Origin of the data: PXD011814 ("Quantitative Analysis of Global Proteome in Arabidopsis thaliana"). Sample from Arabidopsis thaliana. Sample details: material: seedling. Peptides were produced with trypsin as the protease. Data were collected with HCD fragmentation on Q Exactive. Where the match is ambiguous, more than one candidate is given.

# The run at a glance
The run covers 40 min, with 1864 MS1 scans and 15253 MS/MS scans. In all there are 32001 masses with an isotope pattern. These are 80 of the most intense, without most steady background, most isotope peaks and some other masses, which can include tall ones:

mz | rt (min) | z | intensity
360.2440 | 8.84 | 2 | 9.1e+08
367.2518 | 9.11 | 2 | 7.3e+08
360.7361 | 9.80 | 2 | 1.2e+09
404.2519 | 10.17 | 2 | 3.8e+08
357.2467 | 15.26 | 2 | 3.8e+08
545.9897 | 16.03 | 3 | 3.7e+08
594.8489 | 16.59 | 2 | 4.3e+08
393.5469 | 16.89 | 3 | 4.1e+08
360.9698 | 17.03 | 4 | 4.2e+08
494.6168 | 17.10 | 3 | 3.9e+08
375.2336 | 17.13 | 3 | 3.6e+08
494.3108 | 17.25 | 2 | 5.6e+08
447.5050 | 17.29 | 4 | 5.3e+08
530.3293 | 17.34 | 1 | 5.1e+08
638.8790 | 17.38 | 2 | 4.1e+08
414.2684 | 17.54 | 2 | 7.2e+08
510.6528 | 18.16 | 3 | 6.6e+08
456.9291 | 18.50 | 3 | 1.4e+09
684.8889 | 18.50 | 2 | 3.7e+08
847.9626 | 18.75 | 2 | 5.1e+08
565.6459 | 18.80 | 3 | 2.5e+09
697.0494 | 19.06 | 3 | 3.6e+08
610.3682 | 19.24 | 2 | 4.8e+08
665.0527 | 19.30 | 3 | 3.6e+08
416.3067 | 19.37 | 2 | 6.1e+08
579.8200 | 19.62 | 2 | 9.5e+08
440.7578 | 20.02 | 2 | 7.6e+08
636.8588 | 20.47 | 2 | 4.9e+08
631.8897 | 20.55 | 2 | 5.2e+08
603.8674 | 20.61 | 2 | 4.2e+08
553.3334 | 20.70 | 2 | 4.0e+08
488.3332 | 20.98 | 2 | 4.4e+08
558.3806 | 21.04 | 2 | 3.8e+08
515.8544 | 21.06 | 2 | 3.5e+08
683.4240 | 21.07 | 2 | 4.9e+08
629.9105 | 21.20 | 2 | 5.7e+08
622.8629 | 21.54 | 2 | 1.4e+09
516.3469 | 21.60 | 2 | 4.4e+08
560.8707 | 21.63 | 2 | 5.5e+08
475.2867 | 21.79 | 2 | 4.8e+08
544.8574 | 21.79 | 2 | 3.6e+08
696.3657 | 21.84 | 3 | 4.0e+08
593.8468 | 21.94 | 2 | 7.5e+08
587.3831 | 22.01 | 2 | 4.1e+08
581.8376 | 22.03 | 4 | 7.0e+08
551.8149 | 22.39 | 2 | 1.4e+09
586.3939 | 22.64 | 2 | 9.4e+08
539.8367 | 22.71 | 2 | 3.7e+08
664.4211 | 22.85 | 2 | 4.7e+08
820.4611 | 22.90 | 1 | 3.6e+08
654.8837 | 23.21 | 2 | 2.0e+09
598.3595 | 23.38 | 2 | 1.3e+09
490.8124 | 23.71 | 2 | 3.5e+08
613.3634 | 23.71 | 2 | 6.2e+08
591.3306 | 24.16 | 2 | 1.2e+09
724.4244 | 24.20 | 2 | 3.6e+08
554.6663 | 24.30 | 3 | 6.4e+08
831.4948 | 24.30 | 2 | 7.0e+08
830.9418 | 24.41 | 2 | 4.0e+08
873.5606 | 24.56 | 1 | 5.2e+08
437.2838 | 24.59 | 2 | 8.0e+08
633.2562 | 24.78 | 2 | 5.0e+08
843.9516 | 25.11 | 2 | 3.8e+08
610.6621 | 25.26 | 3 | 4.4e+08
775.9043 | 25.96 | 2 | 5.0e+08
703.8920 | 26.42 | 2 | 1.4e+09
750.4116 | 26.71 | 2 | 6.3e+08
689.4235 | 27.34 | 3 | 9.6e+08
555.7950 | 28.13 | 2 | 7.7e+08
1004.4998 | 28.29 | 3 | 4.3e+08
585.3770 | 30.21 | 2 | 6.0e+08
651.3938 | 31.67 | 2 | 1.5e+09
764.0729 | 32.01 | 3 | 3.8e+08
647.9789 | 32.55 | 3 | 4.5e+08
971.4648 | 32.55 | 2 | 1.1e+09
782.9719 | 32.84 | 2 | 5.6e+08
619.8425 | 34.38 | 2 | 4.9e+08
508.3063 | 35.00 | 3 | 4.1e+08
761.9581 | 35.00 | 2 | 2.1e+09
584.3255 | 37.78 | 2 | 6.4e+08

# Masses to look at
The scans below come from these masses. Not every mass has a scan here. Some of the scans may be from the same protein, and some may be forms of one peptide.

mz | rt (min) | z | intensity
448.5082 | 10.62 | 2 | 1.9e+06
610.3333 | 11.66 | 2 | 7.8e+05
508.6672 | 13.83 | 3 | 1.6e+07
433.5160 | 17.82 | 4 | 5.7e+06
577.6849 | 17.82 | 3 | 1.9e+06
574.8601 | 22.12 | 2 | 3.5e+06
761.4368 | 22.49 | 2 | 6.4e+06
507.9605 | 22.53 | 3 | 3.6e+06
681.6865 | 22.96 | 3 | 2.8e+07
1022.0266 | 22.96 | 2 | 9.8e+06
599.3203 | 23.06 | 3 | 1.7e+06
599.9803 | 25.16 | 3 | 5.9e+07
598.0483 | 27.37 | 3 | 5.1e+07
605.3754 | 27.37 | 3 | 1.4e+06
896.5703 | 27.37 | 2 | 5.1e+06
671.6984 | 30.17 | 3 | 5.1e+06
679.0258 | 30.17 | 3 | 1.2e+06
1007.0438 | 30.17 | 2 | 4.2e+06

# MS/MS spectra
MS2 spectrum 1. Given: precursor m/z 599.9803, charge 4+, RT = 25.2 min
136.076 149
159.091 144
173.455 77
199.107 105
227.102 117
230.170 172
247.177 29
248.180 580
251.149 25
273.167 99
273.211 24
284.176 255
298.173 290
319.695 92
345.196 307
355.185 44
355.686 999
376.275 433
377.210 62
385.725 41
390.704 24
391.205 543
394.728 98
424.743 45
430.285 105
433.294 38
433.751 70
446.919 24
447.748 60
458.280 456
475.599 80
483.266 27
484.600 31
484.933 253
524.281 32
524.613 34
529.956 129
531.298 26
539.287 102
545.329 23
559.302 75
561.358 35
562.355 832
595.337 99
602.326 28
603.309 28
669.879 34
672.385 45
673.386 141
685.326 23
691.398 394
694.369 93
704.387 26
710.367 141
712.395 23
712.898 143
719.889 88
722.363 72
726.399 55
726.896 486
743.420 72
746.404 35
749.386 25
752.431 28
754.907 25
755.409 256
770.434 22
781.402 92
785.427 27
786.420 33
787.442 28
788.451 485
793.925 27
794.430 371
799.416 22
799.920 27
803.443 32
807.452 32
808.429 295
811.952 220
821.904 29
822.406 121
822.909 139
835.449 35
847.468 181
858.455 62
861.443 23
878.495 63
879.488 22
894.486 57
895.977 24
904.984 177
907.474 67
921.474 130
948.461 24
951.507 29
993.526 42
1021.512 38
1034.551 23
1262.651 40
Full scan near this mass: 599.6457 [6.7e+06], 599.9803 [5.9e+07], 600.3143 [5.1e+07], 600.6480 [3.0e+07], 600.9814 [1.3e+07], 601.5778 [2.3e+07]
What it could be: unidentified

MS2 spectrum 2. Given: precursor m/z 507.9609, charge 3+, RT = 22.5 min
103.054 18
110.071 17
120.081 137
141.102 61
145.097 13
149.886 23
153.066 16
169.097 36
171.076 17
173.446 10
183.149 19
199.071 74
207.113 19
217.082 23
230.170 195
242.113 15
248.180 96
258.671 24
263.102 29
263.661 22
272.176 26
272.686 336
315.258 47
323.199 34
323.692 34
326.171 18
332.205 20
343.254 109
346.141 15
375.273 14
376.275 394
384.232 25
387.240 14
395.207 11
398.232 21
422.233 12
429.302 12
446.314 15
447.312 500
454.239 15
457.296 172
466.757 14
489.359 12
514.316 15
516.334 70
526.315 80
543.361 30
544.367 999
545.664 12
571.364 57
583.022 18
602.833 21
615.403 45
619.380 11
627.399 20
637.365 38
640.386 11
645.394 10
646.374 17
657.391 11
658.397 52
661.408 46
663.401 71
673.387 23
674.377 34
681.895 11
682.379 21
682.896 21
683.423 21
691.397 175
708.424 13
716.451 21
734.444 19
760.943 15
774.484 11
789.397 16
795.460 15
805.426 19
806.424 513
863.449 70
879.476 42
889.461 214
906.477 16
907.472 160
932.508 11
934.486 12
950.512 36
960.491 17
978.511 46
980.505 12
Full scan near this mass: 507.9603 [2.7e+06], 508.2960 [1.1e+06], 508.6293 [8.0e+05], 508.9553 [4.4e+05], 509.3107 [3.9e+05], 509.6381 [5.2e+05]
What it could be:
1. (+229.16)-INSFDTAPAK(+229.16): 99%
Fragment ions:
544.367	y3
806.424	b5
447.312	y2
376.275	y1
272.686	y3^2
889.461	b6-18
230.170	tag ion
691.397	b4
457.296	b2
907.472	b6
120.081	Imm-F
343.254	b1
526.315	b3-18
199.071	int. DT-18
663.401	a4
516.334	a3
141.102	int. AP-28
315.258	a1
978.511	b7
615.403	y4
879.476	a6
169.097	int. AP
950.512	a7
674.377	b4-17
263.102	int. FD
673.387	b4-18
217.082	int. DT
716.451	y5
960.491	b7-18
789.397	b5-17
429.302	a2

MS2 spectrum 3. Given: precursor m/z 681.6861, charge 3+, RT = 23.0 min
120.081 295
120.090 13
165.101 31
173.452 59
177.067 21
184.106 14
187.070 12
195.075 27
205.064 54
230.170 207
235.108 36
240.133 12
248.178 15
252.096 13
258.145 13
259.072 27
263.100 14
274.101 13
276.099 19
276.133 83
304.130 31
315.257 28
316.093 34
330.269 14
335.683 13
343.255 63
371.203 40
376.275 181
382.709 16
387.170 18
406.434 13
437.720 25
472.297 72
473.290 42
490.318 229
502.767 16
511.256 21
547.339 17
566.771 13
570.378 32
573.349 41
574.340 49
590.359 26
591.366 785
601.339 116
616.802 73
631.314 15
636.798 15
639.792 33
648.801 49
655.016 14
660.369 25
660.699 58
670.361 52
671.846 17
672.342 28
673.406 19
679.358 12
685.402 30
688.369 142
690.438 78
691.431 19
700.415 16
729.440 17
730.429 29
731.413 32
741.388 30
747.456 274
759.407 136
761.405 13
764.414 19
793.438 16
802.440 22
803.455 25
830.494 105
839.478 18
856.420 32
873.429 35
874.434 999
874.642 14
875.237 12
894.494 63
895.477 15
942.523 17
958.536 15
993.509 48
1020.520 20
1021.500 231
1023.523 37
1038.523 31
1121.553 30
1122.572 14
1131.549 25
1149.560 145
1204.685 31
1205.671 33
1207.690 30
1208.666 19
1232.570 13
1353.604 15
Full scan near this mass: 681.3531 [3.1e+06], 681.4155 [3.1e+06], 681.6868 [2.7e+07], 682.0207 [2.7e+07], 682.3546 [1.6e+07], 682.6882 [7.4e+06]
What it could be:
1. (+229.16)-IEESADFQM(+15.99)GVTNK(+229.16): 99%
Fragment ions:
874.434	b6
591.366	y3
120.081	Imm-F
747.456	y5
1021.500	b7
490.318	y2
230.170	tag ion
376.275	y1
1149.560	b8
688.369	b4
759.407	b5
601.339	b3
830.494	y6-64
276.133	int. FQ
690.438	y4
472.297	b2
343.255	b1
894.494	y6
205.064	int. M(+15.99)G
670.361	b4-18
574.340	y3-17
993.509	a7
473.290	y2-17
573.349	a3
235.108	int. DF-28
731.413	a5
856.420	b6-18
304.130	int. M(+15.99)GV
730.429	y5-17
315.257	a1
1131.549	b8-18
177.067	int. M(+15.99)G-28
673.406	y4-17
276.099	int. QM(+15.99)
729.440	y5-18
502.767	y7-18^2
263.100	int. DF
274.101	int. SAD
258.145	int. GVT
240.133	int. GVT-18
187.070	int. AD

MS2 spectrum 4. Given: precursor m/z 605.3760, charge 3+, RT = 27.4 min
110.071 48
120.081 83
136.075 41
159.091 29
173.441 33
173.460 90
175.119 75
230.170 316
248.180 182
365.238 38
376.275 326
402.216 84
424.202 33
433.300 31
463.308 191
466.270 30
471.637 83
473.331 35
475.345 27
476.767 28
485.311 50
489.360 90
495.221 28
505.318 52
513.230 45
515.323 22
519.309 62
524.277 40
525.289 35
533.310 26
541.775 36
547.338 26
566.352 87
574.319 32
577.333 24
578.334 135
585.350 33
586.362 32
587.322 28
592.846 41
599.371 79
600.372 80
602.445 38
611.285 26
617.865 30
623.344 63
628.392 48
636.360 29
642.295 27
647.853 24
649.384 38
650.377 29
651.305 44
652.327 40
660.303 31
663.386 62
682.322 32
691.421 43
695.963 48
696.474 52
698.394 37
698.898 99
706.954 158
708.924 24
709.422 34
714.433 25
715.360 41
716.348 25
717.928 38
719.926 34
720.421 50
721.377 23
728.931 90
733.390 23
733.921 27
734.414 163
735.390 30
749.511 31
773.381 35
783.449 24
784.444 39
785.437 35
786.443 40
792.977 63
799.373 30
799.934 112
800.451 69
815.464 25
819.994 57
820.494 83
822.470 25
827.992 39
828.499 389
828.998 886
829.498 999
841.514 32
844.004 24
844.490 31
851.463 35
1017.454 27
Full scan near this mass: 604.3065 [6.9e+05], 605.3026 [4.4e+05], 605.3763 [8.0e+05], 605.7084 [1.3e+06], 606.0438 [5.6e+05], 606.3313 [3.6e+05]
What it could be:
1. (+229.16)-GDK(+229.16)GNLFILK(+229.16) plus a sodium ion in place of a proton (+21.982 Da), site not determined: 40%
2. other: 60%
Fragment ions:
376.275	y1
230.170	tag ion
489.360	y2
120.081	Imm-F
599.371	p-18^3
663.386	b8^2
695.963	y8^2
602.445	y3
719.926	b9^2
424.202	b2
749.511	y4
476.767	b5^2
533.310	b6^2

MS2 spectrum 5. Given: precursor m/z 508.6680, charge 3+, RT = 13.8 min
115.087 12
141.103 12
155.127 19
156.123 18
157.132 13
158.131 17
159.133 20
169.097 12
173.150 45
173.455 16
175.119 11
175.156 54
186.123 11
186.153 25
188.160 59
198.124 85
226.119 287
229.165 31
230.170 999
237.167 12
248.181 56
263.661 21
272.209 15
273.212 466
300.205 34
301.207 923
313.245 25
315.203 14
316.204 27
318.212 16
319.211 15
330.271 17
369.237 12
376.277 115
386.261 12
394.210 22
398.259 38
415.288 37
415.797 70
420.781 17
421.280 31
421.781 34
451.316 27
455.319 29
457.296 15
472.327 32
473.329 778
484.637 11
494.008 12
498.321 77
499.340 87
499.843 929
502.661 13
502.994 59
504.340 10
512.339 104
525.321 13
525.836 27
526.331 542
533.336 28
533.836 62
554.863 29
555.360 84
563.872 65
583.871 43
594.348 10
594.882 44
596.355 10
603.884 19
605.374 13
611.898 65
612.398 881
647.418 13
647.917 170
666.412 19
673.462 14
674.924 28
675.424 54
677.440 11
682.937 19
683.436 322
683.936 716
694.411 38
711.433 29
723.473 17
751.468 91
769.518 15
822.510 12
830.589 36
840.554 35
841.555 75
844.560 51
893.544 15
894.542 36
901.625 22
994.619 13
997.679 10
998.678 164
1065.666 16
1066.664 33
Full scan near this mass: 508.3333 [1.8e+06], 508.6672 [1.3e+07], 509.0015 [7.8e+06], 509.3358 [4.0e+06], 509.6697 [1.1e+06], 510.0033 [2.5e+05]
What it could be:
1. (+229.16)-APQPAK(+229.16)PK(+229.16): 99%
Fragment ions:
230.170	tag ion
499.843	y5^2
301.207	b1
612.398	y7^2
473.329	y2
526.331	b6^2
273.212	a1
226.119	int. PQ
998.678	y5
376.277	y1
751.468	int. PQPAK(+229.16)
198.124	int. PQ-28
555.360	y6-17^2
498.321	a3
415.797	y3^2
563.872	y6^2
502.994	p-17^3
398.259	b2
694.411	b5
830.589	y3
455.319	y2-18
451.316	y4^2
394.210	int. PQPA
901.625	y4
666.412	a5
603.884	y7-17^2
502.661	p-18^3
169.097	int. PA
237.167	y2^2
141.103	int. PA-28

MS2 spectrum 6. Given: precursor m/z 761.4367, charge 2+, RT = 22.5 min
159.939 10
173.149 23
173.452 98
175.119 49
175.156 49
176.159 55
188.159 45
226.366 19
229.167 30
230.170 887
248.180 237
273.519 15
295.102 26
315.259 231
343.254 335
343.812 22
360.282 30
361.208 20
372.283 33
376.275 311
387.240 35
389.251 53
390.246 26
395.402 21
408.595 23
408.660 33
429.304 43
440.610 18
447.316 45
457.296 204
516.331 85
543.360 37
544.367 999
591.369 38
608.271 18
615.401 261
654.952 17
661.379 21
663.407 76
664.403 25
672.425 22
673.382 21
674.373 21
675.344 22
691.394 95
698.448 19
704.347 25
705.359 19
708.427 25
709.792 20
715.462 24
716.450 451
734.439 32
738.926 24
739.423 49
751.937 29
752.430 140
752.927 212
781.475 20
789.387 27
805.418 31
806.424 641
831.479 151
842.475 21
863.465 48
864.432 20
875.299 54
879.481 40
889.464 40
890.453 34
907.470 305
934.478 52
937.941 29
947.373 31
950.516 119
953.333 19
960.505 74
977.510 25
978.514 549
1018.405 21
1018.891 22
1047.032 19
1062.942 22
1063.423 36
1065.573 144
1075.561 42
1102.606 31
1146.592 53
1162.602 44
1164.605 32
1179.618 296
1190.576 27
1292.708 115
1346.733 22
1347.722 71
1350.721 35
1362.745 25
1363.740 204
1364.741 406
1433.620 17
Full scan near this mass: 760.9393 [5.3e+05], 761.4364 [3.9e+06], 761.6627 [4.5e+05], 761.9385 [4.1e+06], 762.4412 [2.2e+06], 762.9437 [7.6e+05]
Same neutral mass as scan 2, at another charge and at about the same time. Recurring here: that scan's b5, b6, b7, y1, y2, y3, y4 and y5.
What it could be:
1. (+229.16)-INSFDTAPAK(+229.16): 99%
Fragment ions:
544.367	y3
230.170	tag ion
806.424	b5
978.514	b7
716.450	y5
343.254	b1
376.275	y1
907.470	b6
1179.618	y9
615.401	y4
315.259	a1
752.927	p-17^2
457.296	b2
831.479	y6
1065.573	y8
752.430	p-18^2
950.516	a7
691.394	b4
516.331	a3
960.505	b7-18
1146.592	b9
447.316	y2
1162.602	y9-17
429.304	a2
1075.561	b8
889.464	b6-18
879.481	a6
890.453	b6-17
673.382	b4-18
674.373	b4-17

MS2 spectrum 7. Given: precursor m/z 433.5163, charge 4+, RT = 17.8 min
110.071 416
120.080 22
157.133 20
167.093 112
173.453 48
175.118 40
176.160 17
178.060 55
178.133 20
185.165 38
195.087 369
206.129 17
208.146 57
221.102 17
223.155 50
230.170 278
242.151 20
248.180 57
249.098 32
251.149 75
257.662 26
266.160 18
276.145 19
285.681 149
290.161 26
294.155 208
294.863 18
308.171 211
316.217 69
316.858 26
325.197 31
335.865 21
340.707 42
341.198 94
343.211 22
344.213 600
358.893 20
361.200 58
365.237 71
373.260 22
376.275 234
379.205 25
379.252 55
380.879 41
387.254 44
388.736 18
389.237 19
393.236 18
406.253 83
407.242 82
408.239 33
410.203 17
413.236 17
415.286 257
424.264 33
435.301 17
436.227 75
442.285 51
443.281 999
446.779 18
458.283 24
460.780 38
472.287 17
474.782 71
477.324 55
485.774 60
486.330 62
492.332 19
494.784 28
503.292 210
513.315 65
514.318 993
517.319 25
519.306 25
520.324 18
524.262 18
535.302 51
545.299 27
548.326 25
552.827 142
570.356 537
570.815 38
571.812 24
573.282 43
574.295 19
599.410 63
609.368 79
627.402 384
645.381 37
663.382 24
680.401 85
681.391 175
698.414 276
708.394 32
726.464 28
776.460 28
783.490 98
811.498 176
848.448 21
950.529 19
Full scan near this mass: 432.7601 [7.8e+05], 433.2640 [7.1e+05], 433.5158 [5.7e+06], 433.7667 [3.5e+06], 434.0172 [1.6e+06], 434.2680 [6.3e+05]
What it could be:
1. (+229.16)-NVALVGHLQHGK(+229.16): 99%
Fragment ions:
443.281	b2
514.318	b3
344.213	b1
570.356	y3
110.071	Imm-H
627.402	b4
195.087	int. GH
230.170	tag ion
698.414	y4
415.286	a2
376.275	y1
308.171	int. GHL
503.292	y7^2
294.155	int. VGH
811.498	y5
681.391	y4-17
285.681	y3^2
552.827	y8^2
167.093	int. GH-28
783.490	b6
341.198	y4-17^2
680.401	y4-18
406.253	y5^2
407.242	int. LVGH
609.368	y9^2
251.149	int. HL
436.227	int. GHLQ
474.782	y6^2
316.217	a1
599.410	a4
223.155	int. HL-28
460.780	b7^2
494.784	y7-17^2
726.464	b5
316.858	y6^3
517.319	b8^2
335.865	y7^3
242.151	int. LQ

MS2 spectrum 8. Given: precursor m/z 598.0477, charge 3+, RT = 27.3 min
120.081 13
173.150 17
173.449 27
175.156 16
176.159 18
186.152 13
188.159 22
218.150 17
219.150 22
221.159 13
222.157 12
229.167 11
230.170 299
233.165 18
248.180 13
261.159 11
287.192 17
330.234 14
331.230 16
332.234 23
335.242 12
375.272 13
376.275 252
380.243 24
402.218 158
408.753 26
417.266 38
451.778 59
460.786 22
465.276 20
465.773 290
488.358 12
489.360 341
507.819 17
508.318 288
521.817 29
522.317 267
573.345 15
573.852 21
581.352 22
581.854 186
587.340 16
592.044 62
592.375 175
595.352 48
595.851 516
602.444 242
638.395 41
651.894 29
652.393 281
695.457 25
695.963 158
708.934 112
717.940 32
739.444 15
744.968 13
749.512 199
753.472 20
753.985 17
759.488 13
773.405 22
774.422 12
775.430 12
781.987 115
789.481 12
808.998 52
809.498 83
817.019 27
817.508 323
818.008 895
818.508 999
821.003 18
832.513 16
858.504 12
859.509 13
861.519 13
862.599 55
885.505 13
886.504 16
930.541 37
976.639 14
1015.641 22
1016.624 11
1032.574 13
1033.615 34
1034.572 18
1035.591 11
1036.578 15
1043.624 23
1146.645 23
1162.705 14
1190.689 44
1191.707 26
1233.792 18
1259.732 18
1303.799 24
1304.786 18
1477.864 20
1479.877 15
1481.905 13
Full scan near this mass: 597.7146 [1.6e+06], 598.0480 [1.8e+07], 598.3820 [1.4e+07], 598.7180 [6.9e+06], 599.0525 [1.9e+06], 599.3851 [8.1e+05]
What it could be:
1. (+229.16)-GDK(+229.16)GNLFILK(+229.16): 99%
Fragment ions:
595.851	b7^2
489.360	y2
230.170	tag ion
465.773	b5^2
652.393	b8^2
522.317	b6^2
376.275	y1
602.444	y3
749.512	y4
592.375	p-17^3
402.218	b2
695.963	y8^2
708.934	b9^2
592.044	p-18^3
862.599	y5
1190.689	b7
930.541	b5
408.753	b4^2
380.243	b3^2
1043.624	b6
753.472	y9^2
233.165	int. LF-28
287.192	b1
587.340	b7-17^2
1162.705	a7
976.639	y6
744.968	y9-17^2
120.081	Imm-F
261.159	int. LF

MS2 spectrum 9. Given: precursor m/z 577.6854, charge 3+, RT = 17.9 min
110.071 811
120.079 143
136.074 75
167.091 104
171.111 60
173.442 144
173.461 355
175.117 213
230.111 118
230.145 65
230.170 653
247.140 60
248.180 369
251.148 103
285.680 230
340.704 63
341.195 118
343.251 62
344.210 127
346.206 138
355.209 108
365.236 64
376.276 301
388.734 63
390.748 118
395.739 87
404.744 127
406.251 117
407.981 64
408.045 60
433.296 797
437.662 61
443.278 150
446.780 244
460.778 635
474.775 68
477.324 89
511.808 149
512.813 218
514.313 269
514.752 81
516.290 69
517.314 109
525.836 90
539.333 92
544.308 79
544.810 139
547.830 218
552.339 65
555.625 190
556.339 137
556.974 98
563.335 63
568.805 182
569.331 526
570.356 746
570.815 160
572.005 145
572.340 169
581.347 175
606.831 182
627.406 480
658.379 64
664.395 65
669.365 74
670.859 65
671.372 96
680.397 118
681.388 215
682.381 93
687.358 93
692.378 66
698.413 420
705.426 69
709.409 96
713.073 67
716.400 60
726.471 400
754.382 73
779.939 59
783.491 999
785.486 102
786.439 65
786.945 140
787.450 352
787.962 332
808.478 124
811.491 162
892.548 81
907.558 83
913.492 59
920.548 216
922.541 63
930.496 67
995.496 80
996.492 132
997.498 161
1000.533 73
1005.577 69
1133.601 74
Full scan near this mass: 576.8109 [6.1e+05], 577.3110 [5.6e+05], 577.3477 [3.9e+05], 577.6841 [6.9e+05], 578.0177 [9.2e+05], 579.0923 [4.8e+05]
Same neutral mass as scan 7, at another charge and at about the same time. Shared peaks include that scan's b8^2, y1, y3, y3^2, y4, y5, y5^2 and y6^2.
What it could be:
1. (+229.16)-NVALVGHLQHGK(+229.16): 99%
Fragment ions:
783.491	b6
110.071	Imm-H
433.296	y2
570.356	y3
230.170	tag ion
460.778	b7^2
627.406	b4
698.413	y4
726.471	b5
376.276	y1
514.313	b3
285.680	y3^2
920.548	b7
681.388	y4-17
581.347	b9^2
572.340	b9-18^2
811.491	y5
443.278	b2
572.005	p-17^3
344.210	b1
680.397	y4-18
341.195	y4-17^2
406.251	y5^2
517.314	b8^2
251.148	int. HL
892.548	a7
544.308	y8-17^2
1005.577	y7
474.775	y6^2
552.339	y3-18
171.111	int. VA

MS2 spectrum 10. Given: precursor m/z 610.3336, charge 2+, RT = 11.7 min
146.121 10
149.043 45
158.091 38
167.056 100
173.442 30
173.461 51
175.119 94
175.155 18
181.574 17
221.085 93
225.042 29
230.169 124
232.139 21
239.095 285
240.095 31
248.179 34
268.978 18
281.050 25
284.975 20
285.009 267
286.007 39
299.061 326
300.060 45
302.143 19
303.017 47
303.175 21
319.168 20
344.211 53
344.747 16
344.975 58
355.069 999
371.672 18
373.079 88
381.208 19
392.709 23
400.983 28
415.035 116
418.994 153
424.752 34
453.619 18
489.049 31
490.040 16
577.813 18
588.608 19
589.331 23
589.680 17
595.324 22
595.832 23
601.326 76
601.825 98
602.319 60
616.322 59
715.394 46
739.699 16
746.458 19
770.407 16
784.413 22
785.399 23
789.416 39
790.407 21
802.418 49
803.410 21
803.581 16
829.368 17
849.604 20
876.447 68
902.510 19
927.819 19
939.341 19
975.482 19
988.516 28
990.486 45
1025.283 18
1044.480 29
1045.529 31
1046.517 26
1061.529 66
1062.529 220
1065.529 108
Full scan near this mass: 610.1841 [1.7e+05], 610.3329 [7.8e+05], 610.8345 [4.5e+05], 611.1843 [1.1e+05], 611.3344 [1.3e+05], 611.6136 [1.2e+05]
What it could be:
1. (+229.16)-NSGGAVSVSGR: 95%
Fragment ions:
230.169	tag ion
601.825	p-17^2
175.119	y1
601.326	p-18^2
876.447	y10
616.322	b5
344.211	b1
802.418	b7
715.394	b6
789.416	y9
158.091	y1-17
1045.529	b10
988.516	b9
785.399	b7-17
784.413	b7-18
232.139	y2
319.168	y3
302.143	y3-17

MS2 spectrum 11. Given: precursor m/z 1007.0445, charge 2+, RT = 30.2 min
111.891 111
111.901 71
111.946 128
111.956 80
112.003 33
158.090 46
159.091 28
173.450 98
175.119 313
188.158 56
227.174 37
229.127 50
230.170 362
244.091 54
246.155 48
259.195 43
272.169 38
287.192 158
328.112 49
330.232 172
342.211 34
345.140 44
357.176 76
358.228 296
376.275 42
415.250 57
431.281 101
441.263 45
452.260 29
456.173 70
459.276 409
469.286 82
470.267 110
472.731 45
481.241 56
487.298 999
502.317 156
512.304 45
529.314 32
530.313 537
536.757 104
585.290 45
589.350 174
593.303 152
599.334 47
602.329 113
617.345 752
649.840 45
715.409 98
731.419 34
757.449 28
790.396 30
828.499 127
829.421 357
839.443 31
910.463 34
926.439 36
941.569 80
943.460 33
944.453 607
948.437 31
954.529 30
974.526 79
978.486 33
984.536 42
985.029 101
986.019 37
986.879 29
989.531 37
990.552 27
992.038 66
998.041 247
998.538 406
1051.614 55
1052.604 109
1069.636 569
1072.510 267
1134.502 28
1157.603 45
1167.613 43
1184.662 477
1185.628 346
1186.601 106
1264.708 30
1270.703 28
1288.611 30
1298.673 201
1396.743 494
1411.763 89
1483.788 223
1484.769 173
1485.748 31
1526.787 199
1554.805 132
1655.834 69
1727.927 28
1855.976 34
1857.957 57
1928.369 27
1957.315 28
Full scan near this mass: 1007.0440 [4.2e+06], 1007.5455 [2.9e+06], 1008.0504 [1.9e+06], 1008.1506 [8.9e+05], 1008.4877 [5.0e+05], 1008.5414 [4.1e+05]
What it could be:
1. (+229.16)-GATASPDDQLLIDQLAR: 99%
Fragment ions:
487.298	y4
617.345	b5
944.453	b8
1069.636	y9
530.313	b4
1396.743	y12
1184.662	y10
459.276	b3
998.538	p-17^2
230.170	tag ion
829.421	b7
175.119	y1
358.228	b2
1072.510	b9
998.041	p-18^2
1298.673	b11
1526.787	b13
589.350	a5
330.232	a2
287.192	b1
502.317	a4
1554.805	y14
828.499	y7
602.329	y5
470.267	y4-17
1052.604	y9-17
431.281	a3
715.409	y6
1411.763	b12
469.286	y4-18
941.569	y8
357.176	int. DQL
456.173	int. PDDQ
244.091	int. DQ
229.127	y2-17
328.112	int. PDD
246.155	y2
599.334	b5-18
158.090	y1-17
512.304	b4-18
441.263	b3-18
259.195	a1
227.174	int. LL
926.439	b8-18
342.211	y3-17

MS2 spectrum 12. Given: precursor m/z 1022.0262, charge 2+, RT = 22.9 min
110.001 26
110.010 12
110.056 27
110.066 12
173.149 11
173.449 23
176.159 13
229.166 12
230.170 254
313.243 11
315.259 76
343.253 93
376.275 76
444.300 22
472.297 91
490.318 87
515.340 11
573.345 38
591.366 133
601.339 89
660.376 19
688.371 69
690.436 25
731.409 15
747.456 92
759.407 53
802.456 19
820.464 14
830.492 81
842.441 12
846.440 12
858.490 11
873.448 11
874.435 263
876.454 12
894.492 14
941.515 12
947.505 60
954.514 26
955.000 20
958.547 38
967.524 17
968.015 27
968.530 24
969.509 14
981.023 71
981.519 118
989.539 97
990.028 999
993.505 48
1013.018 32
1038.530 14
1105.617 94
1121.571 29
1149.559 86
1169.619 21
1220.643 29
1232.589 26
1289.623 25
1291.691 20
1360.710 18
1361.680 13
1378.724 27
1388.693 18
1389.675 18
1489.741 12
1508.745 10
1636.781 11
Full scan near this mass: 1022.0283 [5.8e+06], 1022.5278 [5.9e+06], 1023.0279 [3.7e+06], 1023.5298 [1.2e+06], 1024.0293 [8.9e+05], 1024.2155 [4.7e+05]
The same neutral mass as scan 3, at another charge and at about the same time. Shared peaks include scan 3's b6, b8, y1, y2, y3, y4, y5 and y6.
What it could be:
1. (+229.16)-IEESADFQM(+15.99)GVTNK(+229.16): 99%
Fragment ions:
990.028	p-64^2
874.435	b6
230.170	tag ion
591.366	y3
1105.617	y8-64
343.253	b1
747.456	y5
472.297	b2
601.339	b3
490.318	y2
1149.559	b8
830.492	y6-64
315.259	a1
376.275	y1
688.371	b4
759.407	b5
958.547	y7-64
573.345	a3
1013.018	p-18^2
1121.571	a8
1220.643	y9-64
1378.724	y11-64
690.436	y4
1289.623	b10-64
444.300	a2
1169.619	y8
1291.691	y10-64
660.376	a4
1388.693	b11-64
731.409	a5
894.492	y6
846.440	a6
1489.741	b12-64

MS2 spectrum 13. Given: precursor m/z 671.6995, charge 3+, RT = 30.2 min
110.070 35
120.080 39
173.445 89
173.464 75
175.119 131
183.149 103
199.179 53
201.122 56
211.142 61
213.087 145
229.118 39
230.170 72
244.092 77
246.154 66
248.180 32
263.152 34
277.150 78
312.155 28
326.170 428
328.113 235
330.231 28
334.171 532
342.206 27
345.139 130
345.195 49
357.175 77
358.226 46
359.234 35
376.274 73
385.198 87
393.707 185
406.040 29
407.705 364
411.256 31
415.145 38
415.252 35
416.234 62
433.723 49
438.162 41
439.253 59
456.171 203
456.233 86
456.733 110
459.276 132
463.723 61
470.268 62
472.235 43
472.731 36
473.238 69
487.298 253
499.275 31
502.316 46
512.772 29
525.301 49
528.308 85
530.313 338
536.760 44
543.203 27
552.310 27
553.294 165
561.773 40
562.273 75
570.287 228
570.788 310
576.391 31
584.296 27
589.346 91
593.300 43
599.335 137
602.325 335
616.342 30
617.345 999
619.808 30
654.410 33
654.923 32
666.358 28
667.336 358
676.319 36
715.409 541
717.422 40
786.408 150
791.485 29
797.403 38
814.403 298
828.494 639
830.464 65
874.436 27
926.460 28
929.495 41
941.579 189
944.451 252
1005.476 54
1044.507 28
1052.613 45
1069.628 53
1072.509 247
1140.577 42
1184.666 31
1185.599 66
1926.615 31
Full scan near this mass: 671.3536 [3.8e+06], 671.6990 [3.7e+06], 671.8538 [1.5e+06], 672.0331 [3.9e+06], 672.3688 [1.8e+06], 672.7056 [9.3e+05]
The same neutral mass as scan 11, at another charge and at about the same time. Shared peaks include that scan's y2, y4, y5, y6, y7, y8, y9 and y10.
What it could be:
1. (+229.16)-GATASPDDQLLIDQLAR: 99%
Fragment ions:
617.345	b5
828.494	y7
715.409	y6
530.313	b4
602.325	y5
487.298	y4
944.451	b8
1072.509	b9
328.113	int. PDD
456.171	int. PDDQ
941.579	y8
213.087	int. PD
599.335	b5-18
459.276	b3
175.119	y1
589.346	a5
244.092	int. DQ
357.175	int. DQL
230.170	tag ion
1185.599	b10
246.154	y2
470.268	y4-17
201.122	int. ID-28
1069.628	y9
502.316	a4
358.226	b2
1052.613	y9-17
229.118	int. ID
415.145	int. SPDD
1184.666	y10
330.231	a2

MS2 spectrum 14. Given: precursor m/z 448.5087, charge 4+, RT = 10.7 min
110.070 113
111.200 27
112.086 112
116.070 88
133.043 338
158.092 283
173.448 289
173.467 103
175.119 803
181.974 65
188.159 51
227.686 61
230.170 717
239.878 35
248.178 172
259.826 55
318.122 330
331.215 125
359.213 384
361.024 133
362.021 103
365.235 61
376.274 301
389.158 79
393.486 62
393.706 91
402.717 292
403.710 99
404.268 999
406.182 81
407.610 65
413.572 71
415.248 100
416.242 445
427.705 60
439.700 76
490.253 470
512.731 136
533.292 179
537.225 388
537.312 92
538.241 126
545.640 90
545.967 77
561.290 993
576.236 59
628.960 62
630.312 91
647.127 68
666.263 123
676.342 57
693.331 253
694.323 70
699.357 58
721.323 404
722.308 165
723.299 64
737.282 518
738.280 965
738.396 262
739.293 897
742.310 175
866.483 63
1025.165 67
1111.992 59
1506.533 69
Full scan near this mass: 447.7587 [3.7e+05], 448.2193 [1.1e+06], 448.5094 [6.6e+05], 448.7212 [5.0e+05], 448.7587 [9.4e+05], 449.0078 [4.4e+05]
What it could be: no confident match

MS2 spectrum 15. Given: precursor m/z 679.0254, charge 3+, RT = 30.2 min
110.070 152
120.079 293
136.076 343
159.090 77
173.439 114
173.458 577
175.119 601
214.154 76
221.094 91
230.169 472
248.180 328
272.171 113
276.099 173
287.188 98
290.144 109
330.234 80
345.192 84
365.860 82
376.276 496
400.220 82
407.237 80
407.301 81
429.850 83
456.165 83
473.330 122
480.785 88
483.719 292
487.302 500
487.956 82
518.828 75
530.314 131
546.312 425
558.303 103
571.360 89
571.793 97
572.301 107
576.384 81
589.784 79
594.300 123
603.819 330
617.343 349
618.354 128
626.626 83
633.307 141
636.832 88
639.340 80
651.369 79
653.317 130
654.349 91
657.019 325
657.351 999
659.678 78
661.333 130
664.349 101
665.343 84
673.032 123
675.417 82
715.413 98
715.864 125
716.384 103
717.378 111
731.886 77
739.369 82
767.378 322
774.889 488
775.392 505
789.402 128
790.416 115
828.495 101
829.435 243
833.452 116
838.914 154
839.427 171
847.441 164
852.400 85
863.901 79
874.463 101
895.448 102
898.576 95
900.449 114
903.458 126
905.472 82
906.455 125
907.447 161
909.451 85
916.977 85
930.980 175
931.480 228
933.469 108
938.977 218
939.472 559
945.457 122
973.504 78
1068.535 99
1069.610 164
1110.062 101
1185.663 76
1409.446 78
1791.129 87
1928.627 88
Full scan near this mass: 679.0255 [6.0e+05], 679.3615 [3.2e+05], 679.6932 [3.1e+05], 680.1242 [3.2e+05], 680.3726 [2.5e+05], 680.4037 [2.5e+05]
Compared with scan 13, this peptide measures about 21.98 Da heavier. The peaks in common include scan 13's b4, b5, y1, y4, y6 and y7.
What it could be:
1. (+229.16)-GATASPDDQLLIDQLAR with a sodium ion in place of a proton (+21.982 Da) (unlocalised): 90%
Fragment ions:
175.119	y1
487.302	y4
230.169	tag ion
617.343	b5
603.819	y10^2
829.435	b7
839.427	y15^2
530.314	b4
661.333	y11^2
673.032	p-18^3
828.495	y7
715.413	y6
287.188	b1
330.234	a2

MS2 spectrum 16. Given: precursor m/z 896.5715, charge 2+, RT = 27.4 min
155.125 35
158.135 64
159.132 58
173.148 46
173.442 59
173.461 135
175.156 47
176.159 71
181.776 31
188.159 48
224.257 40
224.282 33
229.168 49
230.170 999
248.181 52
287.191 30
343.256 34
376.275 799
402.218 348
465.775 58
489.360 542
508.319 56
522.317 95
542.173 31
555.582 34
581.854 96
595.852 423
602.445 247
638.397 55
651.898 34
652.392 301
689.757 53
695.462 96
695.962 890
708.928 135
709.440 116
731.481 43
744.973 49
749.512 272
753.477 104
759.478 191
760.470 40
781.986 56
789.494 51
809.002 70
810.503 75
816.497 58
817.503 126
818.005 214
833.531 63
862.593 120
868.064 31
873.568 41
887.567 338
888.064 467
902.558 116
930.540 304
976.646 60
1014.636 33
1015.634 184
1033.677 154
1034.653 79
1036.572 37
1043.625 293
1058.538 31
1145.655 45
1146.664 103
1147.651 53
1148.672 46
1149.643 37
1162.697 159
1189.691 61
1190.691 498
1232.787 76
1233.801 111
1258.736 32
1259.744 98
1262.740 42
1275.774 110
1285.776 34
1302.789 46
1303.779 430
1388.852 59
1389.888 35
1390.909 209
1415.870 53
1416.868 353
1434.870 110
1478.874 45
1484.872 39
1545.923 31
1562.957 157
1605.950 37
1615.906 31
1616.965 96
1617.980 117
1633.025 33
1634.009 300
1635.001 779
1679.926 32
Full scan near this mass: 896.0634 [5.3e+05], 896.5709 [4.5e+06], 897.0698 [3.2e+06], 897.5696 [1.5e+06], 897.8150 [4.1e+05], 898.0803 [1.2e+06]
The same neutral mass as scan 8, at another charge and at about the same time. The peaks in common include scan 8's y1, y2, y3, y4, y5, y6, y8^2 and y9^2.
What it could be:
1. (+229.16)-GDK(+229.16)GNLFILK(+229.16): 99%
Fragment ions:
230.170	tag ion
695.962	y8^2
376.275	y1
489.360	y2
1190.691	b7
888.064	p-17^2
1303.779	b8
595.852	b7^2
1416.868	b9
402.218	b2
887.567	p-18^2
930.540	b5
652.392	b8^2
1043.625	b6
749.512	y4
602.445	y3
1390.909	y8
759.478	b3
1015.634	a6
1162.697	a7
708.928	b9^2
862.593	y5
1275.774	a8
753.477	y9^2
522.317	b6^2
976.646	y6
465.775	b5^2
816.497	b4
744.973	y9-17^2
731.481	a3
1285.776	b8-18
287.191	b1

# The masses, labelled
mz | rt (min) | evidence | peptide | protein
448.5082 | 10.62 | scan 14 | unknown | -
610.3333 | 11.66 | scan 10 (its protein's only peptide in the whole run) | (+229.16)-NSGGAVSVSGR | ACS10 (rests on one peptide)
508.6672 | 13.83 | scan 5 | (+229.16)-APQPAK(+229.16)PK(+229.16) | At1g57720
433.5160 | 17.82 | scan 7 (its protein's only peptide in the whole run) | (+229.16)-NVALVGHLQHGK(+229.16) | CLO (or a close relative) (rests on one peptide)
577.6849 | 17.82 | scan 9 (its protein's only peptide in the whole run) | (+229.16)-NVALVGHLQHGK(+229.16) | CLO (or a close relative) (rests on one peptide)
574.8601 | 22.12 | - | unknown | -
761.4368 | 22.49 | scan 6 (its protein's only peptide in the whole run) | (+229.16)-INSFDTAPAK(+229.16) | ORP3C (rests on one peptide)
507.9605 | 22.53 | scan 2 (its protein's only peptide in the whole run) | (+229.16)-INSFDTAPAK(+229.16) | ORP3C (rests on one peptide)
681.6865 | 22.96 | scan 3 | (+229.16)-IEESADFQM(+15.99)GVTNK(+229.16) | At1g57720
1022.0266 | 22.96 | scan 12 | (+229.16)-IEESADFQM(+15.99)GVTNK(+229.16) | At1g57720
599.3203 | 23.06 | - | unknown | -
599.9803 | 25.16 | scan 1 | unknown | -
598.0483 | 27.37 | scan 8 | (+229.16)-GDK(+229.16)GNLFILK(+229.16) | PAP4
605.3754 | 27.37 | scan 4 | (+229.16)-GDK(+229.16)GNLFILK(+229.16), carrying a sodium ion in place of a proton (+21.982 Da) at an undetermined site (only a guess) | PAP4, if the peptide is right
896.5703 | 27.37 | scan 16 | (+229.16)-GDK(+229.16)GNLFILK(+229.16) | PAP4
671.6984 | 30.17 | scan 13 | (+229.16)-GATASPDDQLLIDQLAR | a variant or close relative of PAP4
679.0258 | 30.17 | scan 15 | (+229.16)-GATASPDDQLLIDQLAR + a sodium ion in place of a proton (+21.982 Da) (site open) | a variant or close relative of PAP4
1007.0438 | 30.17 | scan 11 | (+229.16)-GATASPDDQLLIDQLAR | a variant or close relative of PAP4

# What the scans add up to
- Scans 3, 5 and 12: 2 peptides of Probable elongation factor 1-gamma 2 (At1g57720, Q9FVT2). These scans cover residues 28-41 and 220-227 of its 413 residues.
- Scans 8, 11, 13, 15 and 16: 2 peptides of Probable plastid-lipid-associated protein 4, chloroplastic (PAP4, Q9LU85) or of its close relatives. Scan 4 may belong here too.